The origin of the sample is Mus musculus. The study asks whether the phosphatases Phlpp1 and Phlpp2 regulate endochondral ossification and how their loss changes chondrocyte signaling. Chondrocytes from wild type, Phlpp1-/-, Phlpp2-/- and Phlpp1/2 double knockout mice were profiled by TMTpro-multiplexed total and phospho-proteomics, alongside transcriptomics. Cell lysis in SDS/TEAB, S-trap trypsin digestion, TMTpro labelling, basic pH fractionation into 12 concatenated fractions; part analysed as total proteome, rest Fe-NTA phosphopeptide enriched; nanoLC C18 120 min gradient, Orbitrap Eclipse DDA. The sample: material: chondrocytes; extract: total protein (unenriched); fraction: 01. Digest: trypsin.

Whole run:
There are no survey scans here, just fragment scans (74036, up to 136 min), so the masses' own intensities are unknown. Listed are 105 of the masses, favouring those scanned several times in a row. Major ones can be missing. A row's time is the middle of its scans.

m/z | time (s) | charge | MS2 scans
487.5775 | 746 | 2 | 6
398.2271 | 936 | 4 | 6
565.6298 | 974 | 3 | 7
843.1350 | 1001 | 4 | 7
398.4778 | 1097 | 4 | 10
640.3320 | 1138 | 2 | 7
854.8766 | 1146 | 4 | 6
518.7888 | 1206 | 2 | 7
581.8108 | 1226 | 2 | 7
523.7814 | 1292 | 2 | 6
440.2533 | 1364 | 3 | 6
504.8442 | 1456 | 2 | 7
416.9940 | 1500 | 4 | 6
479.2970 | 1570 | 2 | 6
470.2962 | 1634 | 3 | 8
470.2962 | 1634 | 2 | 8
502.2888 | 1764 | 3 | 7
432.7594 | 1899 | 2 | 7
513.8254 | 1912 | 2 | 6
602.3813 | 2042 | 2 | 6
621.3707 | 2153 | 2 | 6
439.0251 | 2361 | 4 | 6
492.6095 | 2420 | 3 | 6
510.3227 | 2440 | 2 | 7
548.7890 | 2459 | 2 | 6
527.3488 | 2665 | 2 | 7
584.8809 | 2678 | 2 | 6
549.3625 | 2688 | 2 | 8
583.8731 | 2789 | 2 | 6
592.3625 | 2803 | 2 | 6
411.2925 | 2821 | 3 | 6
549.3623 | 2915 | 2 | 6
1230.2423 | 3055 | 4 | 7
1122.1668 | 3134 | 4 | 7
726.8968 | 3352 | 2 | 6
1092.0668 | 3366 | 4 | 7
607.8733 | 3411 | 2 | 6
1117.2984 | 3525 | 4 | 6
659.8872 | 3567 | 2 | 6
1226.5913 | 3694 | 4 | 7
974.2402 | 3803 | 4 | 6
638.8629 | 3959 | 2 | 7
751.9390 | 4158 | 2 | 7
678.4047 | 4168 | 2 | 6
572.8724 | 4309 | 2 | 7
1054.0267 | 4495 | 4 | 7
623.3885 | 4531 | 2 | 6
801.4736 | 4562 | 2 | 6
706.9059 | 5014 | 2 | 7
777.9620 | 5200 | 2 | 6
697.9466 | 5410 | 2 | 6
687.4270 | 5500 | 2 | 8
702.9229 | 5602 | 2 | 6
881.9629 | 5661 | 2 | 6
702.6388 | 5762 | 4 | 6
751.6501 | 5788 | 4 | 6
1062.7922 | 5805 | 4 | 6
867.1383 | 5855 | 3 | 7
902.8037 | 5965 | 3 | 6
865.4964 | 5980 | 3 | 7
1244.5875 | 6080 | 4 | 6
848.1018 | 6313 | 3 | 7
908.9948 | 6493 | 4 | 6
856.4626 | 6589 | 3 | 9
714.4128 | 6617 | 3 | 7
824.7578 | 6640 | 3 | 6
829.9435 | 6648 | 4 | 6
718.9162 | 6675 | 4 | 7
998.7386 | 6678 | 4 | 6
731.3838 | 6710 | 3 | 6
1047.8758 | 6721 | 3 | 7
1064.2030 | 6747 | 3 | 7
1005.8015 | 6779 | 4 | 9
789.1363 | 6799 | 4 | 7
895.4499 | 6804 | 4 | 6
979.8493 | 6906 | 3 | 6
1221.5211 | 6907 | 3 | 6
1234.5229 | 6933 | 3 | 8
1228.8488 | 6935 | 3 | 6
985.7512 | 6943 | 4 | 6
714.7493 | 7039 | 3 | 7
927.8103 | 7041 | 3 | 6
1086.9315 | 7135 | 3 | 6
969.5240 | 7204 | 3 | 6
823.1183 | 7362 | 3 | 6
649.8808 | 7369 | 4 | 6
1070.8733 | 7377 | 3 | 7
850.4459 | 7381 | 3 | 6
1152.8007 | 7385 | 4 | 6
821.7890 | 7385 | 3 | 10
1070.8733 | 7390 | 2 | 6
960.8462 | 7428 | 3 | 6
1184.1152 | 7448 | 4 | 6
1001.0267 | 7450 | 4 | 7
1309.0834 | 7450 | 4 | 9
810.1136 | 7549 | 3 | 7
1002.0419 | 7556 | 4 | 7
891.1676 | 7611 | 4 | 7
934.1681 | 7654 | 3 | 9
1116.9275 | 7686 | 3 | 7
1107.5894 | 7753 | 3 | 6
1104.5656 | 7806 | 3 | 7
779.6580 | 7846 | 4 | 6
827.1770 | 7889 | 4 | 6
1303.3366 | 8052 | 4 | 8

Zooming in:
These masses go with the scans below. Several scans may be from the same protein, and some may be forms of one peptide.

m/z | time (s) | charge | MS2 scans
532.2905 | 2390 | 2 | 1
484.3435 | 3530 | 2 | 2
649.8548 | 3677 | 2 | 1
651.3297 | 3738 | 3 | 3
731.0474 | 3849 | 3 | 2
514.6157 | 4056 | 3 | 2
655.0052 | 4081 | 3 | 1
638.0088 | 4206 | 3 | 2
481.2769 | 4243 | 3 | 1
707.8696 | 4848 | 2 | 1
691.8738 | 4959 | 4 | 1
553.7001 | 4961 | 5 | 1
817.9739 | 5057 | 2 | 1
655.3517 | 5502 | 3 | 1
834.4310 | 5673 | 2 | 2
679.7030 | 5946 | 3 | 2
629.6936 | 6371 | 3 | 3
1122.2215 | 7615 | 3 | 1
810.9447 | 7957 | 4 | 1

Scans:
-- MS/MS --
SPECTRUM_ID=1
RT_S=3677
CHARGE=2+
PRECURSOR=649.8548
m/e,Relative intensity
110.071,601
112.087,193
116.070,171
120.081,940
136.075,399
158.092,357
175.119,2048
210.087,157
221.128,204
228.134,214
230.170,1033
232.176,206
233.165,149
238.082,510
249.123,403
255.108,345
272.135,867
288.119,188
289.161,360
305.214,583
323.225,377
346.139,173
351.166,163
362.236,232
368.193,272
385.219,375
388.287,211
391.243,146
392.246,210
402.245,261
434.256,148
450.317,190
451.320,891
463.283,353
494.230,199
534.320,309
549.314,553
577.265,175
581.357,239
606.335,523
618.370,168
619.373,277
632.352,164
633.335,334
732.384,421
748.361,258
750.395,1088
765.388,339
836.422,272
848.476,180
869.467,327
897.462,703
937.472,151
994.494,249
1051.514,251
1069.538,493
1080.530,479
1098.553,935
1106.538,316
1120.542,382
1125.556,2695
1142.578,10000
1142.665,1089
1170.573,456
What each peak is:
mz,ion
175.119,y1 +R
289.161,y2 +N
402.245,y3 +L
549.314,y4 +F
765.388,y6 +DT
836.422,y7 +A
937.472,y8 +T
362.236,b1 +(tmtpro)-G
463.283,b2 +T
534.320,b3 +A
750.395,b5 +DT
897.462,b6 +F
158.092,y1-NH3
272.135,y2-NH3
385.219,y3-NH3
632.352,y5-H2O
633.335,y5-NH3
748.361,y6-NH3
732.384,b5-H2O
869.467,a6
288.119,TAD internal
112.087,immonium R-NH3
120.081,immonium F
305.214,intact tag
Top candidate: (tmtpro)-GTADTFLNR (near certain)
From: Phosphatidylserine lipase ABHD16A (Abhd16a, Q9Z1Q2)

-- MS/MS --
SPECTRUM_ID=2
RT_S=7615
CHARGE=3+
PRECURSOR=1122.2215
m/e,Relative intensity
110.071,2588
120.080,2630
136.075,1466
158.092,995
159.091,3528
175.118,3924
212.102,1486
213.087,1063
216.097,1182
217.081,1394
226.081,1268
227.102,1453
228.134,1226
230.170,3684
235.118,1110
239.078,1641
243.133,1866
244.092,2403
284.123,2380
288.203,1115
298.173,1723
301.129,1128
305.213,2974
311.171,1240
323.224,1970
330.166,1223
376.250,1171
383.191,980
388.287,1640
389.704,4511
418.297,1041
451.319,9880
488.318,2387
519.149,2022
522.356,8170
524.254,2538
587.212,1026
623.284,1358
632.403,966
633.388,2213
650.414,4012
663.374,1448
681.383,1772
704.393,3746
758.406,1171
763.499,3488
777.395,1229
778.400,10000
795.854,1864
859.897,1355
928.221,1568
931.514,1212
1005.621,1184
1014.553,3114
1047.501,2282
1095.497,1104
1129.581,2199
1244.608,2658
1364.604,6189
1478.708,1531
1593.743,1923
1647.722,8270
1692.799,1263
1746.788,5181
What each peak is:
mz,ion
451.319,y1 +K(tmtpro)
522.356,y2 +A
650.414,y3 +Q
763.499,y4 +L
1005.621,y6 +EL
519.149,b4
632.403,y3-H2O
633.388,y3-NH3
305.213,intact tag
Top candidate: C(cam)DQDAQNPLSAGLQGAC(cam)LMETVELLQAK(tmtpro) (toss-up)
From: Dynactin subunit 2 (Dctn2, Q99KJ8), if the peptide is right

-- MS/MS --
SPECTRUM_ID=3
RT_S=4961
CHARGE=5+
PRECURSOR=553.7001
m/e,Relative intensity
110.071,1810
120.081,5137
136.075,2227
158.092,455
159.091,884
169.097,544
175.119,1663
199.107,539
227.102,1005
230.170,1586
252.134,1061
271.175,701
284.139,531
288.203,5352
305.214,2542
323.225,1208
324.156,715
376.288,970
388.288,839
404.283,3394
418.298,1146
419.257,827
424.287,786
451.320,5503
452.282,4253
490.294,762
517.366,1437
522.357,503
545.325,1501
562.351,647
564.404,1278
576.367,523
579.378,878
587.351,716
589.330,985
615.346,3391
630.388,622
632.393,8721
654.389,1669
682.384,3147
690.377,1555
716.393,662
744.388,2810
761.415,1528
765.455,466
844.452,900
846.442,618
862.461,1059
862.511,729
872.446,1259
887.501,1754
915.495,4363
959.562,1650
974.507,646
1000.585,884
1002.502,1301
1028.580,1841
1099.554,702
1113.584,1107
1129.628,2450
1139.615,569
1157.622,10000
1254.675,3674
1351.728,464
What each peak is:
mz,ion
451.320,y1 +K(tmtpro)
579.378,y2 +Q
765.455,y3 +W
862.511,y4 +P
959.562,y5 +P
419.257,b2 +(tmtpro)-GG
915.495,b6
1028.580,b7 +I
1157.622,b8 +E
1254.675,b9 +P
1351.728,b10 +P
562.351,y2-NH3
1139.615,b8-H2O
887.501,a6
1000.585,a7
1129.628,a8
324.156,EPP internal
159.091,immonium W
305.214,intact tag
Top candidate: (tmtpro)-GGRPNEIEPPPPEMPPWQK(tmtpro) (near certain)
From: Protein FAM98A (Fam98a, Q3TJZ6) (or a close relative)

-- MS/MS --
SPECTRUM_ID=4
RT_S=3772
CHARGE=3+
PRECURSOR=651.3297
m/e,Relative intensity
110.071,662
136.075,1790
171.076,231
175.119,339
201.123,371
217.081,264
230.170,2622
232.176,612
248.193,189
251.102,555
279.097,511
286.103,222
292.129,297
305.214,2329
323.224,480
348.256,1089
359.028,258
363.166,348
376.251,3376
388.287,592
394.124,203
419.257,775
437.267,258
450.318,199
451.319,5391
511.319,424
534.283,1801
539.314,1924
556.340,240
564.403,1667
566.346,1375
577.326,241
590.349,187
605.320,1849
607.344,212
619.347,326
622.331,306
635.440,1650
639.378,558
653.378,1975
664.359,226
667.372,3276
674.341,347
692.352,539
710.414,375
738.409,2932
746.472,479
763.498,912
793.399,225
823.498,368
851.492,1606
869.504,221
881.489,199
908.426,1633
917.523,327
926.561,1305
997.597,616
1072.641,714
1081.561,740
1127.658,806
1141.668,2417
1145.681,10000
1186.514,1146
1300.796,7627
What each peak is:
mz,ion
451.319,y1 +K(tmtpro)
566.346,y2 +D
653.378,y3 +S
881.489,y5 +DL
419.257,b1 +(tmtpro)-N
534.283,b2 +N(deam)
605.320,b3 +A
692.352,b4 +S
793.399,b5 +T
908.426,b6 +D
1186.514,b8 +YD
577.326,a3
664.359,a4
394.124,DYD internal
136.075,immonium Y
305.214,intact tag
Top candidate: (tmtpro)-NN(deam)ASTDYDLSDK(tmtpro) (very likely)
From: Large ribosomal subunit protein uL3 (Rpl3, P27659)

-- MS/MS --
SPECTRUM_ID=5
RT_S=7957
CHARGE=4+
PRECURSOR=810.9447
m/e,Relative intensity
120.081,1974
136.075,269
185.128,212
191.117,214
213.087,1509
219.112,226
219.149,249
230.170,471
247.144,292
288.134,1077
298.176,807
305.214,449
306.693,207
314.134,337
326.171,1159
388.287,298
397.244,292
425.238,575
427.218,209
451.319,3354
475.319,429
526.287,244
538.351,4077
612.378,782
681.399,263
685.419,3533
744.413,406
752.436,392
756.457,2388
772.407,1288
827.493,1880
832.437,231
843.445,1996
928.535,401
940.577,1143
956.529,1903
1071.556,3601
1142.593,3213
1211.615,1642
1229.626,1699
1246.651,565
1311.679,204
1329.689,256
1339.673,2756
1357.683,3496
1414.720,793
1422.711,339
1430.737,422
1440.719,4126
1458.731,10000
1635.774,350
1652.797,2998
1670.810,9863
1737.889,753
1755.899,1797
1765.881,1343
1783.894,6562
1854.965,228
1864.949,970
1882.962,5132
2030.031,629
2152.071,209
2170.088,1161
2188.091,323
What each peak is:
mz,ion
451.319,y1 +K(tmtpro)
538.351,y2 +S
685.419,y3 +F
756.457,y4 +A
827.493,y5 +A
940.577,y6 +L
475.319,b2 +(tmtpro)-GI
612.378,b3 +H
306.693,b3^2
772.407,b4 +C(cam)
843.445,b5 +A
956.529,b6 +I
1071.556,b7 +D
1142.593,b8 +A
1229.626,b9 +S
1357.683,b10 +Q
1458.731,b11 +T
1670.810,b13 +PD
1783.894,b14 +I
1882.962,b15 +V
2030.031,b16 +F
2188.091,b18 +AS
1211.615,b9-H2O
1339.673,b10-H2O
1440.719,b11-H2O
1652.797,b13-H2O
1765.881,b14-H2O
1864.949,b15-H2O
2170.088,b18-H2O
744.413,a4
928.535,a6
1329.689,a10
1430.737,a11
1755.899,a14
1854.965,a15
185.128,AI internal
191.117,FA-CO internal
213.087,PD internal
219.112,FA internal
219.149,VF-CO internal
247.144,VF internal
314.134,TPD internal
326.171,PDI internal
425.238,PDIV internal
427.218,TPDI internal
120.081,immonium F
305.214,intact tag
Top candidate: (tmtpro)-GIHC(cam)AIDASQTPDIVFASILAAFSK(tmtpro) (near certain)
From: Adenylate kinase 2, mitochondrial (Ak2, Q9WTP6)

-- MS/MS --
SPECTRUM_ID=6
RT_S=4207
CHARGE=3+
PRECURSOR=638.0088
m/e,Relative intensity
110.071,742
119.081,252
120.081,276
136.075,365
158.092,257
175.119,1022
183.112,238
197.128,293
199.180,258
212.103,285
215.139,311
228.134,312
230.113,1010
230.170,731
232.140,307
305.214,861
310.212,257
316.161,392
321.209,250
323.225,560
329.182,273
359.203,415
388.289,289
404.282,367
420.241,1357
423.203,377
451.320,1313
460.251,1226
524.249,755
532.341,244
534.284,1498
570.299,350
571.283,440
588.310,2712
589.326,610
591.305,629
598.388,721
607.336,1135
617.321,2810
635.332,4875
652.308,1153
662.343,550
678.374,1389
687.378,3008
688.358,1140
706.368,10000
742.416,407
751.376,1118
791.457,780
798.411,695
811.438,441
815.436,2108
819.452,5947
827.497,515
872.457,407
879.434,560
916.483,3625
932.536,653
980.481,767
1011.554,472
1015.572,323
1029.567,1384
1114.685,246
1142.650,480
What each peak is:
mz,ion
175.119,y1 +R
423.203,y3 +TM(ox)
212.103,y3^2
524.249,y4 +T
652.308,y5 +Q
751.376,y6 +V
879.434,y7 +Q
980.481,y8 +T
460.251,y12^3
420.241,b1 +(tmtpro)-D
534.284,b2 +N
635.332,b3 +T
706.368,b4 +A
819.452,b5 +L
932.536,b6 +L
158.092,y1-NH3
359.203,y3-CH4SO
588.310,y5-CH4SO
687.378,y6-CH4SO
815.436,y7-CH4SO
916.483,y8-CH4SO
1029.567,y9-CH4SO
1142.650,y10-CH4SO
617.321,b3-H2O
688.358,b4-H2O
1015.572,b7-H2O
607.336,a3
678.374,a4
791.457,a5
197.128,LT-H2O internal
215.139,LT internal
228.134,QV internal
230.113,TQ internal
329.182,TQV internal
305.214,intact tag
Top candidate: (tmtpro)-DNTALLTQVQTTM(ox)R (near certain)
From: Dynactin subunit 2 (Dctn2, Q99KJ8)

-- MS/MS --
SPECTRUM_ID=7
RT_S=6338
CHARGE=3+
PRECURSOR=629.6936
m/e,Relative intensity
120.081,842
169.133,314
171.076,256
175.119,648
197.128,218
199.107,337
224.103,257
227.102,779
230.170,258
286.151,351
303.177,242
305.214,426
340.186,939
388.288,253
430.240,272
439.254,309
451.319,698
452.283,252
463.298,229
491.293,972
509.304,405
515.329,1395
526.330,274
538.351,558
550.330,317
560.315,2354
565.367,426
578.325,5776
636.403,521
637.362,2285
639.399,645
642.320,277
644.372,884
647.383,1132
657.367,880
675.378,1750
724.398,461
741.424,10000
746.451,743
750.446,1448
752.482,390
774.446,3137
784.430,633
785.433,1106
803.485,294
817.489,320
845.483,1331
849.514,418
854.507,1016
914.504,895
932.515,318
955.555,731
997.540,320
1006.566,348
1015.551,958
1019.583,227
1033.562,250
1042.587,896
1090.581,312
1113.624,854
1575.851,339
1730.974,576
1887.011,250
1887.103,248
What each peak is:
mz,ion
175.119,y1 +R
303.177,y2 +Q
515.329,y4 +LV
644.372,y5 +E
741.424,y6 +P
854.507,y7 +L
955.555,y8 +T
1042.587,y9 +S
1113.624,y10 +A
491.293,b1 +(tmtpro)-W
578.325,b2 +S
675.378,b3 +P
774.446,b4 +V
845.483,b5 +A
932.515,b6 +S
1033.562,b7 +T
286.151,y2-NH3
724.398,y6-NH3
560.315,b2-H2O
657.367,b3-H2O
914.504,b6-H2O
1015.551,b7-H2O
463.298,a1
550.330,a2
647.383,a3
746.451,a4
817.489,a5
169.133,PV-CO internal
197.128,PV internal
199.107,PE-CO internal
227.102,PE internal
340.186,LPE internal
439.254,PELV internal
305.214,intact tag
Top candidate: (tmtpro)-WSPVASTLPELVQR (near certain)
From: Dynactin subunit 2 (Dctn2, Q99KJ8)
Probable co-eluting peptide: (tmtpro)-FLANVSTVLTSK(tmtpro) (3+, m/z 630.05): y1 451.319, y2 538.351, b2 565.367, b3 636.403, y3 639.399, b4 750.446, y4 752.482, b5 849.514

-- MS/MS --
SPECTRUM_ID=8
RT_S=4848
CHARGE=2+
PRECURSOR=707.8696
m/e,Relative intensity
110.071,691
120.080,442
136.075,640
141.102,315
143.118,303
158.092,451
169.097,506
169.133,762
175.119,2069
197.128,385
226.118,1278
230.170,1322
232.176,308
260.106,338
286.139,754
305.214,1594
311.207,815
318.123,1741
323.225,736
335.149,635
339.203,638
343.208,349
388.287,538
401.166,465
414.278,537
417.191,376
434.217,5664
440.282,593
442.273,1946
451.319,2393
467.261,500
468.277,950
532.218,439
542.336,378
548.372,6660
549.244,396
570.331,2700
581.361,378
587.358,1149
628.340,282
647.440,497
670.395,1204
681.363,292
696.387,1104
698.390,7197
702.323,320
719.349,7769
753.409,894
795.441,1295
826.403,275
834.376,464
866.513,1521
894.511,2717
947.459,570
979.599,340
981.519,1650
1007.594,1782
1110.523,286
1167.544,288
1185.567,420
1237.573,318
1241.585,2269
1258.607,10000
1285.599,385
What each peak is:
mz,ion
175.119,y1 +R
335.149,y2 +C(cam)
434.217,y3 +V
549.244,y4 +D
719.349,y6 +GL
834.376,y7 +D
947.459,y8 +L
468.277,b1 +(tmtpro)-Y
581.361,b2 +L
696.387,b3 +D
753.409,b4 +G
981.519,b6 +LD
158.092,y1-NH3
318.123,y2-NH3
417.191,y3-NH3
532.218,y4-NH3
702.323,y6-NH3
440.282,a1
286.139,LDG internal
401.166,DGLD internal
136.075,immonium Y
305.214,intact tag
Top candidate: (tmtpro)-YLDGLDVC(cam)R (near certain)
From: Vitamin K-dependent gamma-carboxylase (Ggcx, Q9QYC7)
Probable co-eluting peptide: (tmtpro)-HQQPVLPAGLQVPK(tmtpro) (3+, m/z 707.43): y1 451.319, y2 548.372, b2 570.331, y3 647.440, b3 698.390, b4 795.441, b5 894.511, b6 1007.594

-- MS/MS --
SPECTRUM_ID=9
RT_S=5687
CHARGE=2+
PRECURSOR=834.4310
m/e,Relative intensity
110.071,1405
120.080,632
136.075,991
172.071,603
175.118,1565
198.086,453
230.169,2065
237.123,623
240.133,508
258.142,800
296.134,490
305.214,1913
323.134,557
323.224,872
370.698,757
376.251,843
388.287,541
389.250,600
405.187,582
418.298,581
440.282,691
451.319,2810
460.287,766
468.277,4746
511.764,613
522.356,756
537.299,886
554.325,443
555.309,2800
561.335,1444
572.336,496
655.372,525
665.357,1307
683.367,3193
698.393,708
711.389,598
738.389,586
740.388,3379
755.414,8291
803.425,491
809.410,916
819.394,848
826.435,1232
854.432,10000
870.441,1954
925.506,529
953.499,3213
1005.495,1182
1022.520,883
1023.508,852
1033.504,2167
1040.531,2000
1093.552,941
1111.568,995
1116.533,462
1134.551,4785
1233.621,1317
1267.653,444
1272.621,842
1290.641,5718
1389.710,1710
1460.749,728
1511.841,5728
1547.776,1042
What each peak is: nothing assigned
Top candidate: none found

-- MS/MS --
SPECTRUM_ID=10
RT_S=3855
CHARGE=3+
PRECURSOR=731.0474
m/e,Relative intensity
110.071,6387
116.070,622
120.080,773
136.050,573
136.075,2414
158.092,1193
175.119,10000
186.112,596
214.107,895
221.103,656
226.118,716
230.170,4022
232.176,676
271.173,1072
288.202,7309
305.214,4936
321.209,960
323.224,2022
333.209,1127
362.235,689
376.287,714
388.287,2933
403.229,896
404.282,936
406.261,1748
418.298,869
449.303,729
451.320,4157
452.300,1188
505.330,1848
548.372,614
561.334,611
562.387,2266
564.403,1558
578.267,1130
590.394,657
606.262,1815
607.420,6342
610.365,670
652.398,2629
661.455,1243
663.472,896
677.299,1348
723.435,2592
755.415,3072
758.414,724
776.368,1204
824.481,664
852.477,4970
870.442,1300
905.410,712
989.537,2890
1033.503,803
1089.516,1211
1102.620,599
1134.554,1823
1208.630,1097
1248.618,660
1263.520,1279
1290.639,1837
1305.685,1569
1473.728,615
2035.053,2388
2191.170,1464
What each peak is:
mz,ion
175.119,y1 +R
607.420,y2 +K(tmtpro)
758.414,y3 +C(triox)
1089.516,y6 +SDE
406.261,b1 +(tmtpro)-T
505.330,b2 +V
652.398,b3 +F
723.435,b4 +A
852.477,b5 +E
989.537,b6 +H
1102.620,b7 +I
158.092,y1-NH3
590.394,y2-NH3
824.481,a5
110.071,immonium H
120.080,immonium F
305.214,intact tag
Top candidate: (tmtpro)-TVFAEHISDEC(triox)K(tmtpro)R (very likely)
From: Large ribosomal subunit protein uL3 (Rpl3, P27659)

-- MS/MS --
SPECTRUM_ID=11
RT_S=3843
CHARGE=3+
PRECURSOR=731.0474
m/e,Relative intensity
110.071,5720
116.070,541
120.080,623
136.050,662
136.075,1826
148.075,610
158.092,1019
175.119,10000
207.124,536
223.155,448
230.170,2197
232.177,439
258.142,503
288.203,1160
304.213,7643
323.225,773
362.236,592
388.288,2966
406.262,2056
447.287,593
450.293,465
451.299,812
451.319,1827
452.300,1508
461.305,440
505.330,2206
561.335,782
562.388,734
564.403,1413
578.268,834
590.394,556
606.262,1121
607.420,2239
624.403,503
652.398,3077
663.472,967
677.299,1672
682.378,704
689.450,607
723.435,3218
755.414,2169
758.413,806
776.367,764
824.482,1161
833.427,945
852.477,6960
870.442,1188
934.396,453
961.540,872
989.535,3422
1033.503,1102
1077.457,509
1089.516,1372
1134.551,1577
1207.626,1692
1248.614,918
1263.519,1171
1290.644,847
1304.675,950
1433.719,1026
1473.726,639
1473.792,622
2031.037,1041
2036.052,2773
Same precursor as scan 10 and at about the same time. Shared peaks include scan 10's b3, b4, b5, b6, y1, y2, y3 and y6.
What each peak is:
mz,ion
175.119,y1 +R
607.420,y2 +K(tmtpro)
304.213,y2^2
758.413,y3 +C(triox)
1089.516,y6 +SDE
406.262,b1 +(tmtpro)-T
505.330,b2 +V
652.398,b3 +F
723.435,b4 +A
852.477,b5 +E
989.535,b6 +H
1304.675,b9 +ISD
1433.719,b10 +E
158.092,y1-NH3
590.394,y2-NH3
624.403,a3
824.482,a5
961.540,a6
110.071,immonium H
120.080,immonium F
Top candidate: (tmtpro)-TVFAEHISDEC(triox)K(tmtpro)R (very likely)
From: Large ribosomal subunit protein uL3 (Rpl3, P27659)

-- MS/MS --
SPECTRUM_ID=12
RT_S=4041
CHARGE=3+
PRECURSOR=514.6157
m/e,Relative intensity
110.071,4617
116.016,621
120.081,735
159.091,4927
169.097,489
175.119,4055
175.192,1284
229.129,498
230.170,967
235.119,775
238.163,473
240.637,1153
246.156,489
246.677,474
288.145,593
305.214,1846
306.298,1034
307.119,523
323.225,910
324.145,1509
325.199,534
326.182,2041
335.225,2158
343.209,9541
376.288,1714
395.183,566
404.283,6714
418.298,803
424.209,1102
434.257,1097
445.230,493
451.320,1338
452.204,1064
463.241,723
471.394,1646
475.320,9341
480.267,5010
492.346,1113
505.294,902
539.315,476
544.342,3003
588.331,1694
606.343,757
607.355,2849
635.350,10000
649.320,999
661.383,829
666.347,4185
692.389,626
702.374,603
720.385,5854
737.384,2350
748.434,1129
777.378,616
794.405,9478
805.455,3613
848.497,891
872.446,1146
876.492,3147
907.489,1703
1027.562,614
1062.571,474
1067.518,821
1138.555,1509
What each peak is:
mz,ion
175.119,y1 +R
246.156,y2 +A
343.209,y3 +P
480.267,y4 +H
240.637,y4^2
666.347,y5 +W
737.384,y6 +A
794.405,y7 +G
907.489,y8 +I
1067.518,y9 +C(cam)
1138.555,y10 +A
404.283,b1 +(tmtpro)-V
475.320,b2 +A
635.350,b3 +C(cam)
748.434,b4 +I
805.455,b5 +G
876.492,b6 +A
1062.571,b7 +W
229.129,y2-NH3
325.199,y3-H2O
326.182,y3-NH3
463.241,y4-NH3
649.320,y5-NH3
777.378,y7-NH3
376.288,a1
607.355,a3
848.497,a6
169.097,PA internal
235.119,HP internal
324.145,WH internal
395.183,AWH internal
452.204,GAWH internal
110.071,immonium H
159.091,immonium W
305.214,intact tag
Top candidate: (tmtpro)-VAC(cam)IGAWHPAR (near certain)
From: Large ribosomal subunit protein uL3 (Rpl3, P27659) (or a close relative)

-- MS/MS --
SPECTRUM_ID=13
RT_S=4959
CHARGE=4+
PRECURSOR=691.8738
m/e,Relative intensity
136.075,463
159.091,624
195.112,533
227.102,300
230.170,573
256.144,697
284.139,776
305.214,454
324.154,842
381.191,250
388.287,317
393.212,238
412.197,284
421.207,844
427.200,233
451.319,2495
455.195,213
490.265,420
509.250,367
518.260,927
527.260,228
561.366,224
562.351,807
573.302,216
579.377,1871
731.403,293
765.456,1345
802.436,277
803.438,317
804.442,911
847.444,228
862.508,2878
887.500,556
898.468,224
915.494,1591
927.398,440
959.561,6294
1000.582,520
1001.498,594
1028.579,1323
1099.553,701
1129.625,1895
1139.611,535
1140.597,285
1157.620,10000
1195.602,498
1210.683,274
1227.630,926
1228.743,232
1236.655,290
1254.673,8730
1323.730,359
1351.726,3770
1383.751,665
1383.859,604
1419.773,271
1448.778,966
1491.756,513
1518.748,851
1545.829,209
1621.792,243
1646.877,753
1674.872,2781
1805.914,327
Same neutral mass as scan 3, at another charge and at about the same time. The peaks in common include scan 3's b8, b9, b10, y1, y2, y3, y4 and y5.
What each peak is:
mz,ion
451.319,y1 +K(tmtpro)
579.377,y2 +Q
765.456,y3 +W
862.508,y4 +P
959.561,y5 +P
915.494,b6
1028.579,b7 +I
1157.620,b8 +E
1254.673,b9 +P
1351.726,b10 +P
1448.778,b11 +P
1545.829,b12 +P
1674.872,b13 +E
1805.914,b14 +M
561.366,y2-H2O
562.351,y2-NH3
898.468,b6-NH3
1139.611,b8-H2O
1140.597,b8-NH3
1236.655,b9-H2O
887.500,a6
1000.582,a7
1129.625,a8
1323.730,a10
1646.877,a13
195.112,PP internal
227.102,EP internal
256.144,PW-CO internal
284.139,PW internal
324.154,EPP internal
381.191,PPW internal
412.197,PWQ internal
421.207,EPPP internal
455.195,PPEM internal
509.250,PPWQ internal
518.260,PPPPE internal
159.091,immonium W
305.214,intact tag
Top candidate: (tmtpro)-GGRPNEIEPPPPEMPPWQK(tmtpro) (near certain)
From: Protein FAM98A (Fam98a, Q3TJZ6) (or a close relative)

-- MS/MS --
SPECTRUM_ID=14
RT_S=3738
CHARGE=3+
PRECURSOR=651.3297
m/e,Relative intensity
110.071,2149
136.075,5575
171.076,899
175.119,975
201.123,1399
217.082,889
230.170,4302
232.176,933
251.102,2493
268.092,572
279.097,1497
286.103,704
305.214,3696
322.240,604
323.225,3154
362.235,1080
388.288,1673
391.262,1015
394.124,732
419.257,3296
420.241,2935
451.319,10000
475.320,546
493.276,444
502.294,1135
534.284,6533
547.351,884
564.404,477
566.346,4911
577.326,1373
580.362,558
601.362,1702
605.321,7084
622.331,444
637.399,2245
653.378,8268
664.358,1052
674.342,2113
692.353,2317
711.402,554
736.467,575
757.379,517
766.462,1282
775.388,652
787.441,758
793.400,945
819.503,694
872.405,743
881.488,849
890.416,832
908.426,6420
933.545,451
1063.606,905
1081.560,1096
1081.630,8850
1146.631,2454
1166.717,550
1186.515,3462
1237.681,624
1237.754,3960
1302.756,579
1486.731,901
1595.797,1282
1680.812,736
The same precursor as scan 4. A modification may sit on another residue here, which would move the fragments between the two sites. Shared peaks include that scan's b4, b5, b6, b8, y1, y2, y3 and y5.
What each peak is:
mz,ion
451.319,y1 +K(tmtpro)
566.346,y2 +D
653.378,y3 +S
766.462,y4 +L
881.488,y5 +D
420.241,b1 +(tmtpro)-N(deam)
534.284,b2 +N
605.321,b3 +A
692.353,b4 +S
793.400,b5 +T
908.426,b6 +D
1186.515,b8 +YD
775.388,b5-H2O
890.416,b6-H2O
577.326,a3
664.358,a4
201.123,LS internal
217.082,TD internal
251.102,DY-CO internal
279.097,DY internal
394.124,DYD internal
136.075,immonium Y
305.214,intact tag
Top candidate: (tmtpro)-N(deam)NASTDYDLSDK(tmtpro) (toss-up); (tmtpro)-NN(deam)ASTDYDLSDK(tmtpro) (toss-up)
From: Large ribosomal subunit protein uL3 (Rpl3, P27659)

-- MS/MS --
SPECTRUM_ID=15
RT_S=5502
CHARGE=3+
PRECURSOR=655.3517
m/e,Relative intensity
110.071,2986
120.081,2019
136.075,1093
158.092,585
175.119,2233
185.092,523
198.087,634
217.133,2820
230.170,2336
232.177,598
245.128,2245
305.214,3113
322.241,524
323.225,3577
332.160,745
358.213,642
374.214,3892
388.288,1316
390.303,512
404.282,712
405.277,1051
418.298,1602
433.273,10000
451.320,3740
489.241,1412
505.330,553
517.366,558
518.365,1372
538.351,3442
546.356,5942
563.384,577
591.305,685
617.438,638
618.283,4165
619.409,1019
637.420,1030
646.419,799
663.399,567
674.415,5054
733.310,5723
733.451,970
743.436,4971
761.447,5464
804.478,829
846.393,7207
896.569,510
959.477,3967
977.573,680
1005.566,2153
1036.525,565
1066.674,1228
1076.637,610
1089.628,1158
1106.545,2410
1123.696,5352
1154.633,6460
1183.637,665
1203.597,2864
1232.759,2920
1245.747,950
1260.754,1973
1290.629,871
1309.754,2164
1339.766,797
What each peak is:
mz,ion
175.119,y1 +R
374.214,y3 +QA
489.241,y4 +D
618.283,y5 +E
733.310,y6 +D
846.393,y7 +L
959.477,y8 +I
1106.545,y9 +F
1203.597,y10 +P
1290.629,y11 +S
433.273,b1 +(tmtpro)-Q
546.356,b2 +L
674.415,b3 +Q
761.447,b4 +S
1005.566,b6 +PF
158.092,y1-NH3
743.436,b4-H2O
405.277,a1
518.365,a2
646.419,a3
733.451,a4
977.573,a6
185.092,SP internal
217.133,PF-CO internal
245.128,PF internal
332.160,SPF internal
358.213,PFI internal
120.081,immonium F
305.214,intact tag
Top candidate: (tmtpro)-QLQSPFILDEDQAR (near certain)
From: UDP-N-acetylhexosamine pyrophosphorylase-like protein 1 (Uap1l1, Q3TW96)

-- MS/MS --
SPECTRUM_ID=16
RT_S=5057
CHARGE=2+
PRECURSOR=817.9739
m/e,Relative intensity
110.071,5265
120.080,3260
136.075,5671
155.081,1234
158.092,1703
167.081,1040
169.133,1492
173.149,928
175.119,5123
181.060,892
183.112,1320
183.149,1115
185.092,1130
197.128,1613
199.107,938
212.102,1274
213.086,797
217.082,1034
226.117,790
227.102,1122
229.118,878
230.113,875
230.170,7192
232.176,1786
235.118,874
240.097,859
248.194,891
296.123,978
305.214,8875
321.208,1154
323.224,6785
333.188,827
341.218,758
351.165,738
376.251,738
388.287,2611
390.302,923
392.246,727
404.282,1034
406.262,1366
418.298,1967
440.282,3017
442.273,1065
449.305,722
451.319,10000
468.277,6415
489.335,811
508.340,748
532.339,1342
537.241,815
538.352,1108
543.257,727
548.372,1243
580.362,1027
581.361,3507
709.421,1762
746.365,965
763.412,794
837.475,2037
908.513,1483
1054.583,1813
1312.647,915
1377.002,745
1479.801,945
What each peak is:
mz,ion
451.319,y1 +K(tmtpro)
580.362,y2 +E
1054.583,y6
468.277,b1 +(tmtpro)-Y
581.361,b2 +L
709.421,b3 +Q
837.475,b4 +Q
908.513,b5 +A
440.282,a1
120.080,immonium F
136.075,immonium Y
305.214,intact tag
Top candidate: (tmtpro)-YLQQAFEK(tmtpro) (near certain)
From: Zinc finger protein 281 (Znf281, Q99LI5)

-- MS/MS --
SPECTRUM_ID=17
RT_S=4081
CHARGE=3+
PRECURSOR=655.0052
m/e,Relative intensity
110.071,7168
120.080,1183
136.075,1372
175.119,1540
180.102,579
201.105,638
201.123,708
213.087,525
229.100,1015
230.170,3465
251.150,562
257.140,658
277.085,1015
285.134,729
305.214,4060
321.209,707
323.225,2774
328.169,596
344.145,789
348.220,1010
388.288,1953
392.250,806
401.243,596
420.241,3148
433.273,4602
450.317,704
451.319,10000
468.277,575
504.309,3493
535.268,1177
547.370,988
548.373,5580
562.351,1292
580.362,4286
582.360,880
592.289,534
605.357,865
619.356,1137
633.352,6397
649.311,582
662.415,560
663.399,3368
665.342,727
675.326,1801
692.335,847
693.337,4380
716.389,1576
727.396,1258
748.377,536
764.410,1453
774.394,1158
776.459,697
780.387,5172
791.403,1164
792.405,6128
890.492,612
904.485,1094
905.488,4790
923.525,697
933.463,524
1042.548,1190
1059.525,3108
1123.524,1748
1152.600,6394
What each peak is:
mz,ion
451.319,y1 +K(tmtpro)
580.362,y2 +E
727.396,y3 +M(ox)
433.273,b1 +(tmtpro)-Q
504.309,b2 +A
633.352,b3 +E
780.387,b4 +M(ox)
1123.524,b7 +LDD
562.351,y2-H2O
663.399,y3-CH4SO
716.389,b4-CH4SO
1059.525,b7-CH4SO
605.357,a3
344.145,LDD internal
305.214,intact tag
Top candidate: (tmtpro)-QAEM(ox)LDDLM(ox)EK(tmtpro) (near certain)
From: Adenylate kinase 2, mitochondrial (Ak2, Q9WTP6)

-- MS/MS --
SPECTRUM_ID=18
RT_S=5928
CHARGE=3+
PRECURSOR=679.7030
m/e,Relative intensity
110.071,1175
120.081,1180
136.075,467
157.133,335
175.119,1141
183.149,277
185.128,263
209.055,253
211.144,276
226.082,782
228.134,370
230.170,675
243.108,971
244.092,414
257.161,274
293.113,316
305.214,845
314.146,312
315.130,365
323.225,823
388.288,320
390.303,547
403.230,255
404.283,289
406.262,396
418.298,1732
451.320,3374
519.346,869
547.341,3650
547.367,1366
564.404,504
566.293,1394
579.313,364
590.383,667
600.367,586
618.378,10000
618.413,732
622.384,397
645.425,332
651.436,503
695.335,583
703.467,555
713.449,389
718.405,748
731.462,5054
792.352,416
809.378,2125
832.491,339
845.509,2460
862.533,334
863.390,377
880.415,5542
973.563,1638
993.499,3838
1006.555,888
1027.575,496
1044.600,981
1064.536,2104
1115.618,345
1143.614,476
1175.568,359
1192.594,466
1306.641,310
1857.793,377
What each peak is:
mz,ion
175.119,y1 +R
403.230,y3 +EV
566.293,y4 +Y
695.335,y5 +E
809.378,y6 +N
880.415,y7 +A
993.499,y8 +I
1064.536,y9 +A
1192.594,y10 +Q
1306.641,y11 +N
418.298,b1 +(tmtpro)-I
547.341,b2 +E
618.378,b3 +A
731.462,b4 +I
845.509,b5 +N
973.563,b6 +Q
1044.600,b7 +A
257.161,y2-NH3
792.352,y6-NH3
863.390,y7-NH3
1175.568,y10-NH3
600.367,b3-H2O
713.449,b4-H2O
1027.575,b7-NH3
390.303,a1
519.346,a2
590.383,a3
703.467,a4
157.133,AI-CO internal
185.128,AI internal
226.082,NE-H2O internal
228.134,IN internal
243.108,NQ internal
244.092,NE internal
293.113,EY internal
314.146,NQA internal
315.130,ANE internal
136.075,immonium Y
305.214,intact tag
Top candidate: (tmtpro)-IEAINQAIANEYEVR (near certain)
From: Protein FAM98A (Fam98a, Q3TJZ6)

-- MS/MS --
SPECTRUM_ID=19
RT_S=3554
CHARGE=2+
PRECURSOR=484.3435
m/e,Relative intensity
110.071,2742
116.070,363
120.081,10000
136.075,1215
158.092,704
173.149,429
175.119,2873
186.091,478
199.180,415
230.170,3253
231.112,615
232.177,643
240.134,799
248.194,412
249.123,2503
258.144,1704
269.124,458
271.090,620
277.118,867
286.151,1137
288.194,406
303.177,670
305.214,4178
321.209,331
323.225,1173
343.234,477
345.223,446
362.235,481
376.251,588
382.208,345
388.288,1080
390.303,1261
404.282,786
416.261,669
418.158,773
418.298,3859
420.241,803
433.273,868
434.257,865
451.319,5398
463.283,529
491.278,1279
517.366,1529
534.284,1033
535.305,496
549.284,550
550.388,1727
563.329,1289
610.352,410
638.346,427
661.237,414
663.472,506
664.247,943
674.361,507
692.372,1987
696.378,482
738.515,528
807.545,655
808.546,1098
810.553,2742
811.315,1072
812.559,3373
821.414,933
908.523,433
What each peak is: nothing assigned
Top candidate: unassigned

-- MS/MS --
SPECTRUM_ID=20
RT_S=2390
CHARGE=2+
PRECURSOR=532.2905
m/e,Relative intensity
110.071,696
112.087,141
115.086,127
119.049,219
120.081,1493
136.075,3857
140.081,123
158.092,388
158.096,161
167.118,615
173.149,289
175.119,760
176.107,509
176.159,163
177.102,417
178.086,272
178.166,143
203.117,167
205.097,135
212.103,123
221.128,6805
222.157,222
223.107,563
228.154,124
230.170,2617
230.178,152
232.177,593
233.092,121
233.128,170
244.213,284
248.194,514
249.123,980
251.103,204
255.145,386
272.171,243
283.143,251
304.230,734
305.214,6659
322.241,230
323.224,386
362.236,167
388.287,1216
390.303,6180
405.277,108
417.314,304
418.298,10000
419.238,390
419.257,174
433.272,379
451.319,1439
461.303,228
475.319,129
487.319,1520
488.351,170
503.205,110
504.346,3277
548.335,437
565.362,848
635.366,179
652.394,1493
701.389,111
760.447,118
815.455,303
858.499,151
What each peak is: nothing assigned
Top candidate: unassigned

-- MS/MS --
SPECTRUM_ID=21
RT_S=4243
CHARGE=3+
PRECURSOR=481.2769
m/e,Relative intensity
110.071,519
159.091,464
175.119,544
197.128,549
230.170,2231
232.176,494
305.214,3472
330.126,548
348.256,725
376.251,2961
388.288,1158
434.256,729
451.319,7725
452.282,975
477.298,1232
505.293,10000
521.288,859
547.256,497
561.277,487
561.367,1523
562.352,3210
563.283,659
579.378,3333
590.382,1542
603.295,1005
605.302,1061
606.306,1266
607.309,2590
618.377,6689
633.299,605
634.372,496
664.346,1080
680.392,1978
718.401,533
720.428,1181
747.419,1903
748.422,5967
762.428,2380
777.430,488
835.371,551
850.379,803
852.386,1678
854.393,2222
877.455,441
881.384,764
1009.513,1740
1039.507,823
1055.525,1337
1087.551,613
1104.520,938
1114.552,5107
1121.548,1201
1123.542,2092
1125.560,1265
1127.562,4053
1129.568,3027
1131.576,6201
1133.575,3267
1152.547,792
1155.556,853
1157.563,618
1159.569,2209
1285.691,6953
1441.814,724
What each peak is: nothing assigned
Top candidate: unidentified

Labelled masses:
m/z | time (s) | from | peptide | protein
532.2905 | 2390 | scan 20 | not assigned | -
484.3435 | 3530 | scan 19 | not assigned | -
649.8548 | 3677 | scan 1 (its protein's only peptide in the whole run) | (tmtpro)-GTADTFLNR | Abhd16a (rests on one peptide)
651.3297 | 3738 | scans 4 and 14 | (tmtpro)-NN(deam)ASTDYDLSDK(tmtpro) | Rpl3
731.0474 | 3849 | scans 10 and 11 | (tmtpro)-TVFAEHISDEC(triox)K(tmtpro)R | Rpl3
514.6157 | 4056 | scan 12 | (tmtpro)-VAC(cam)IGAWHPAR | Rpl3 (or a close relative)
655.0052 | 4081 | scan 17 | (tmtpro)-QAEM(ox)LDDLM(ox)EK(tmtpro) | Ak2
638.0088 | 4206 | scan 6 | (tmtpro)-DNTALLTQVQTTM(ox)R | Dctn2
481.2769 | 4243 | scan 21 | not assigned | -
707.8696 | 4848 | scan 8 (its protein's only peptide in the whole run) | (tmtpro)-YLDGLDVC(cam)R | Ggcx (rests on one peptide)
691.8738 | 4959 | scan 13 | (tmtpro)-GGRPNEIEPPPPEMPPWQK(tmtpro) | Fam98a (or a close relative)
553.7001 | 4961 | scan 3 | (tmtpro)-GGRPNEIEPPPPEMPPWQK(tmtpro) | Fam98a (or a close relative)
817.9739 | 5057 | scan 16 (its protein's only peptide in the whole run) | (tmtpro)-YLQQAFEK(tmtpro) | Znf281 (rests on one peptide)
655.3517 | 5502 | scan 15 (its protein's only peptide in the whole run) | (tmtpro)-QLQSPFILDEDQAR | Uap1l1 (rests on one peptide)
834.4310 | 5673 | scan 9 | not assigned | -
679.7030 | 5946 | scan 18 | (tmtpro)-IEAINQAIANEYEVR | Fam98a
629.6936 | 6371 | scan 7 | (tmtpro)-WSPVASTLPELVQR | Dctn2
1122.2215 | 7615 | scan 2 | C(cam)DQDAQNPLSAGLQGAC(cam)LMETVELLQAK(tmtpro) (uncertain) | Dctn2, if the peptide is right
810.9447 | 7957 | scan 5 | (tmtpro)-GIHC(cam)AIDASQTPDIVFASILAAFSK(tmtpro) | Ak2

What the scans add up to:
- Scans 3, 13 and 18: 2 peptides of Protein FAM98A (Fam98a, Q3TJZ6). These scans cover residues 204-218 and 306-324 of its 515 residues. 1 of the peptides could also come from a close relative.
- Scans 4, 10, 11, 12 and 14: 3 peptides of Large ribosomal subunit protein uL3 (Rpl3, P27659). These scans cover residues 104-116, 251-261 and 301-312 of its 403 residues. 1 of the peptides could also come from a close relative.
- Scans 5 and 17: 2 peptides of Adenylate kinase 2, mitochondrial (Ak2, Q9WTP6). These scans cover residues 107-117 and 205-229 of its 239 residues.
- Scans 6 and 7: 2 peptides of Dynactin subunit 2 (Dctn2, Q99KJ8). These scans cover residues 320-333 and 367-380 of its 402 residues. Scan 2 may belong here too.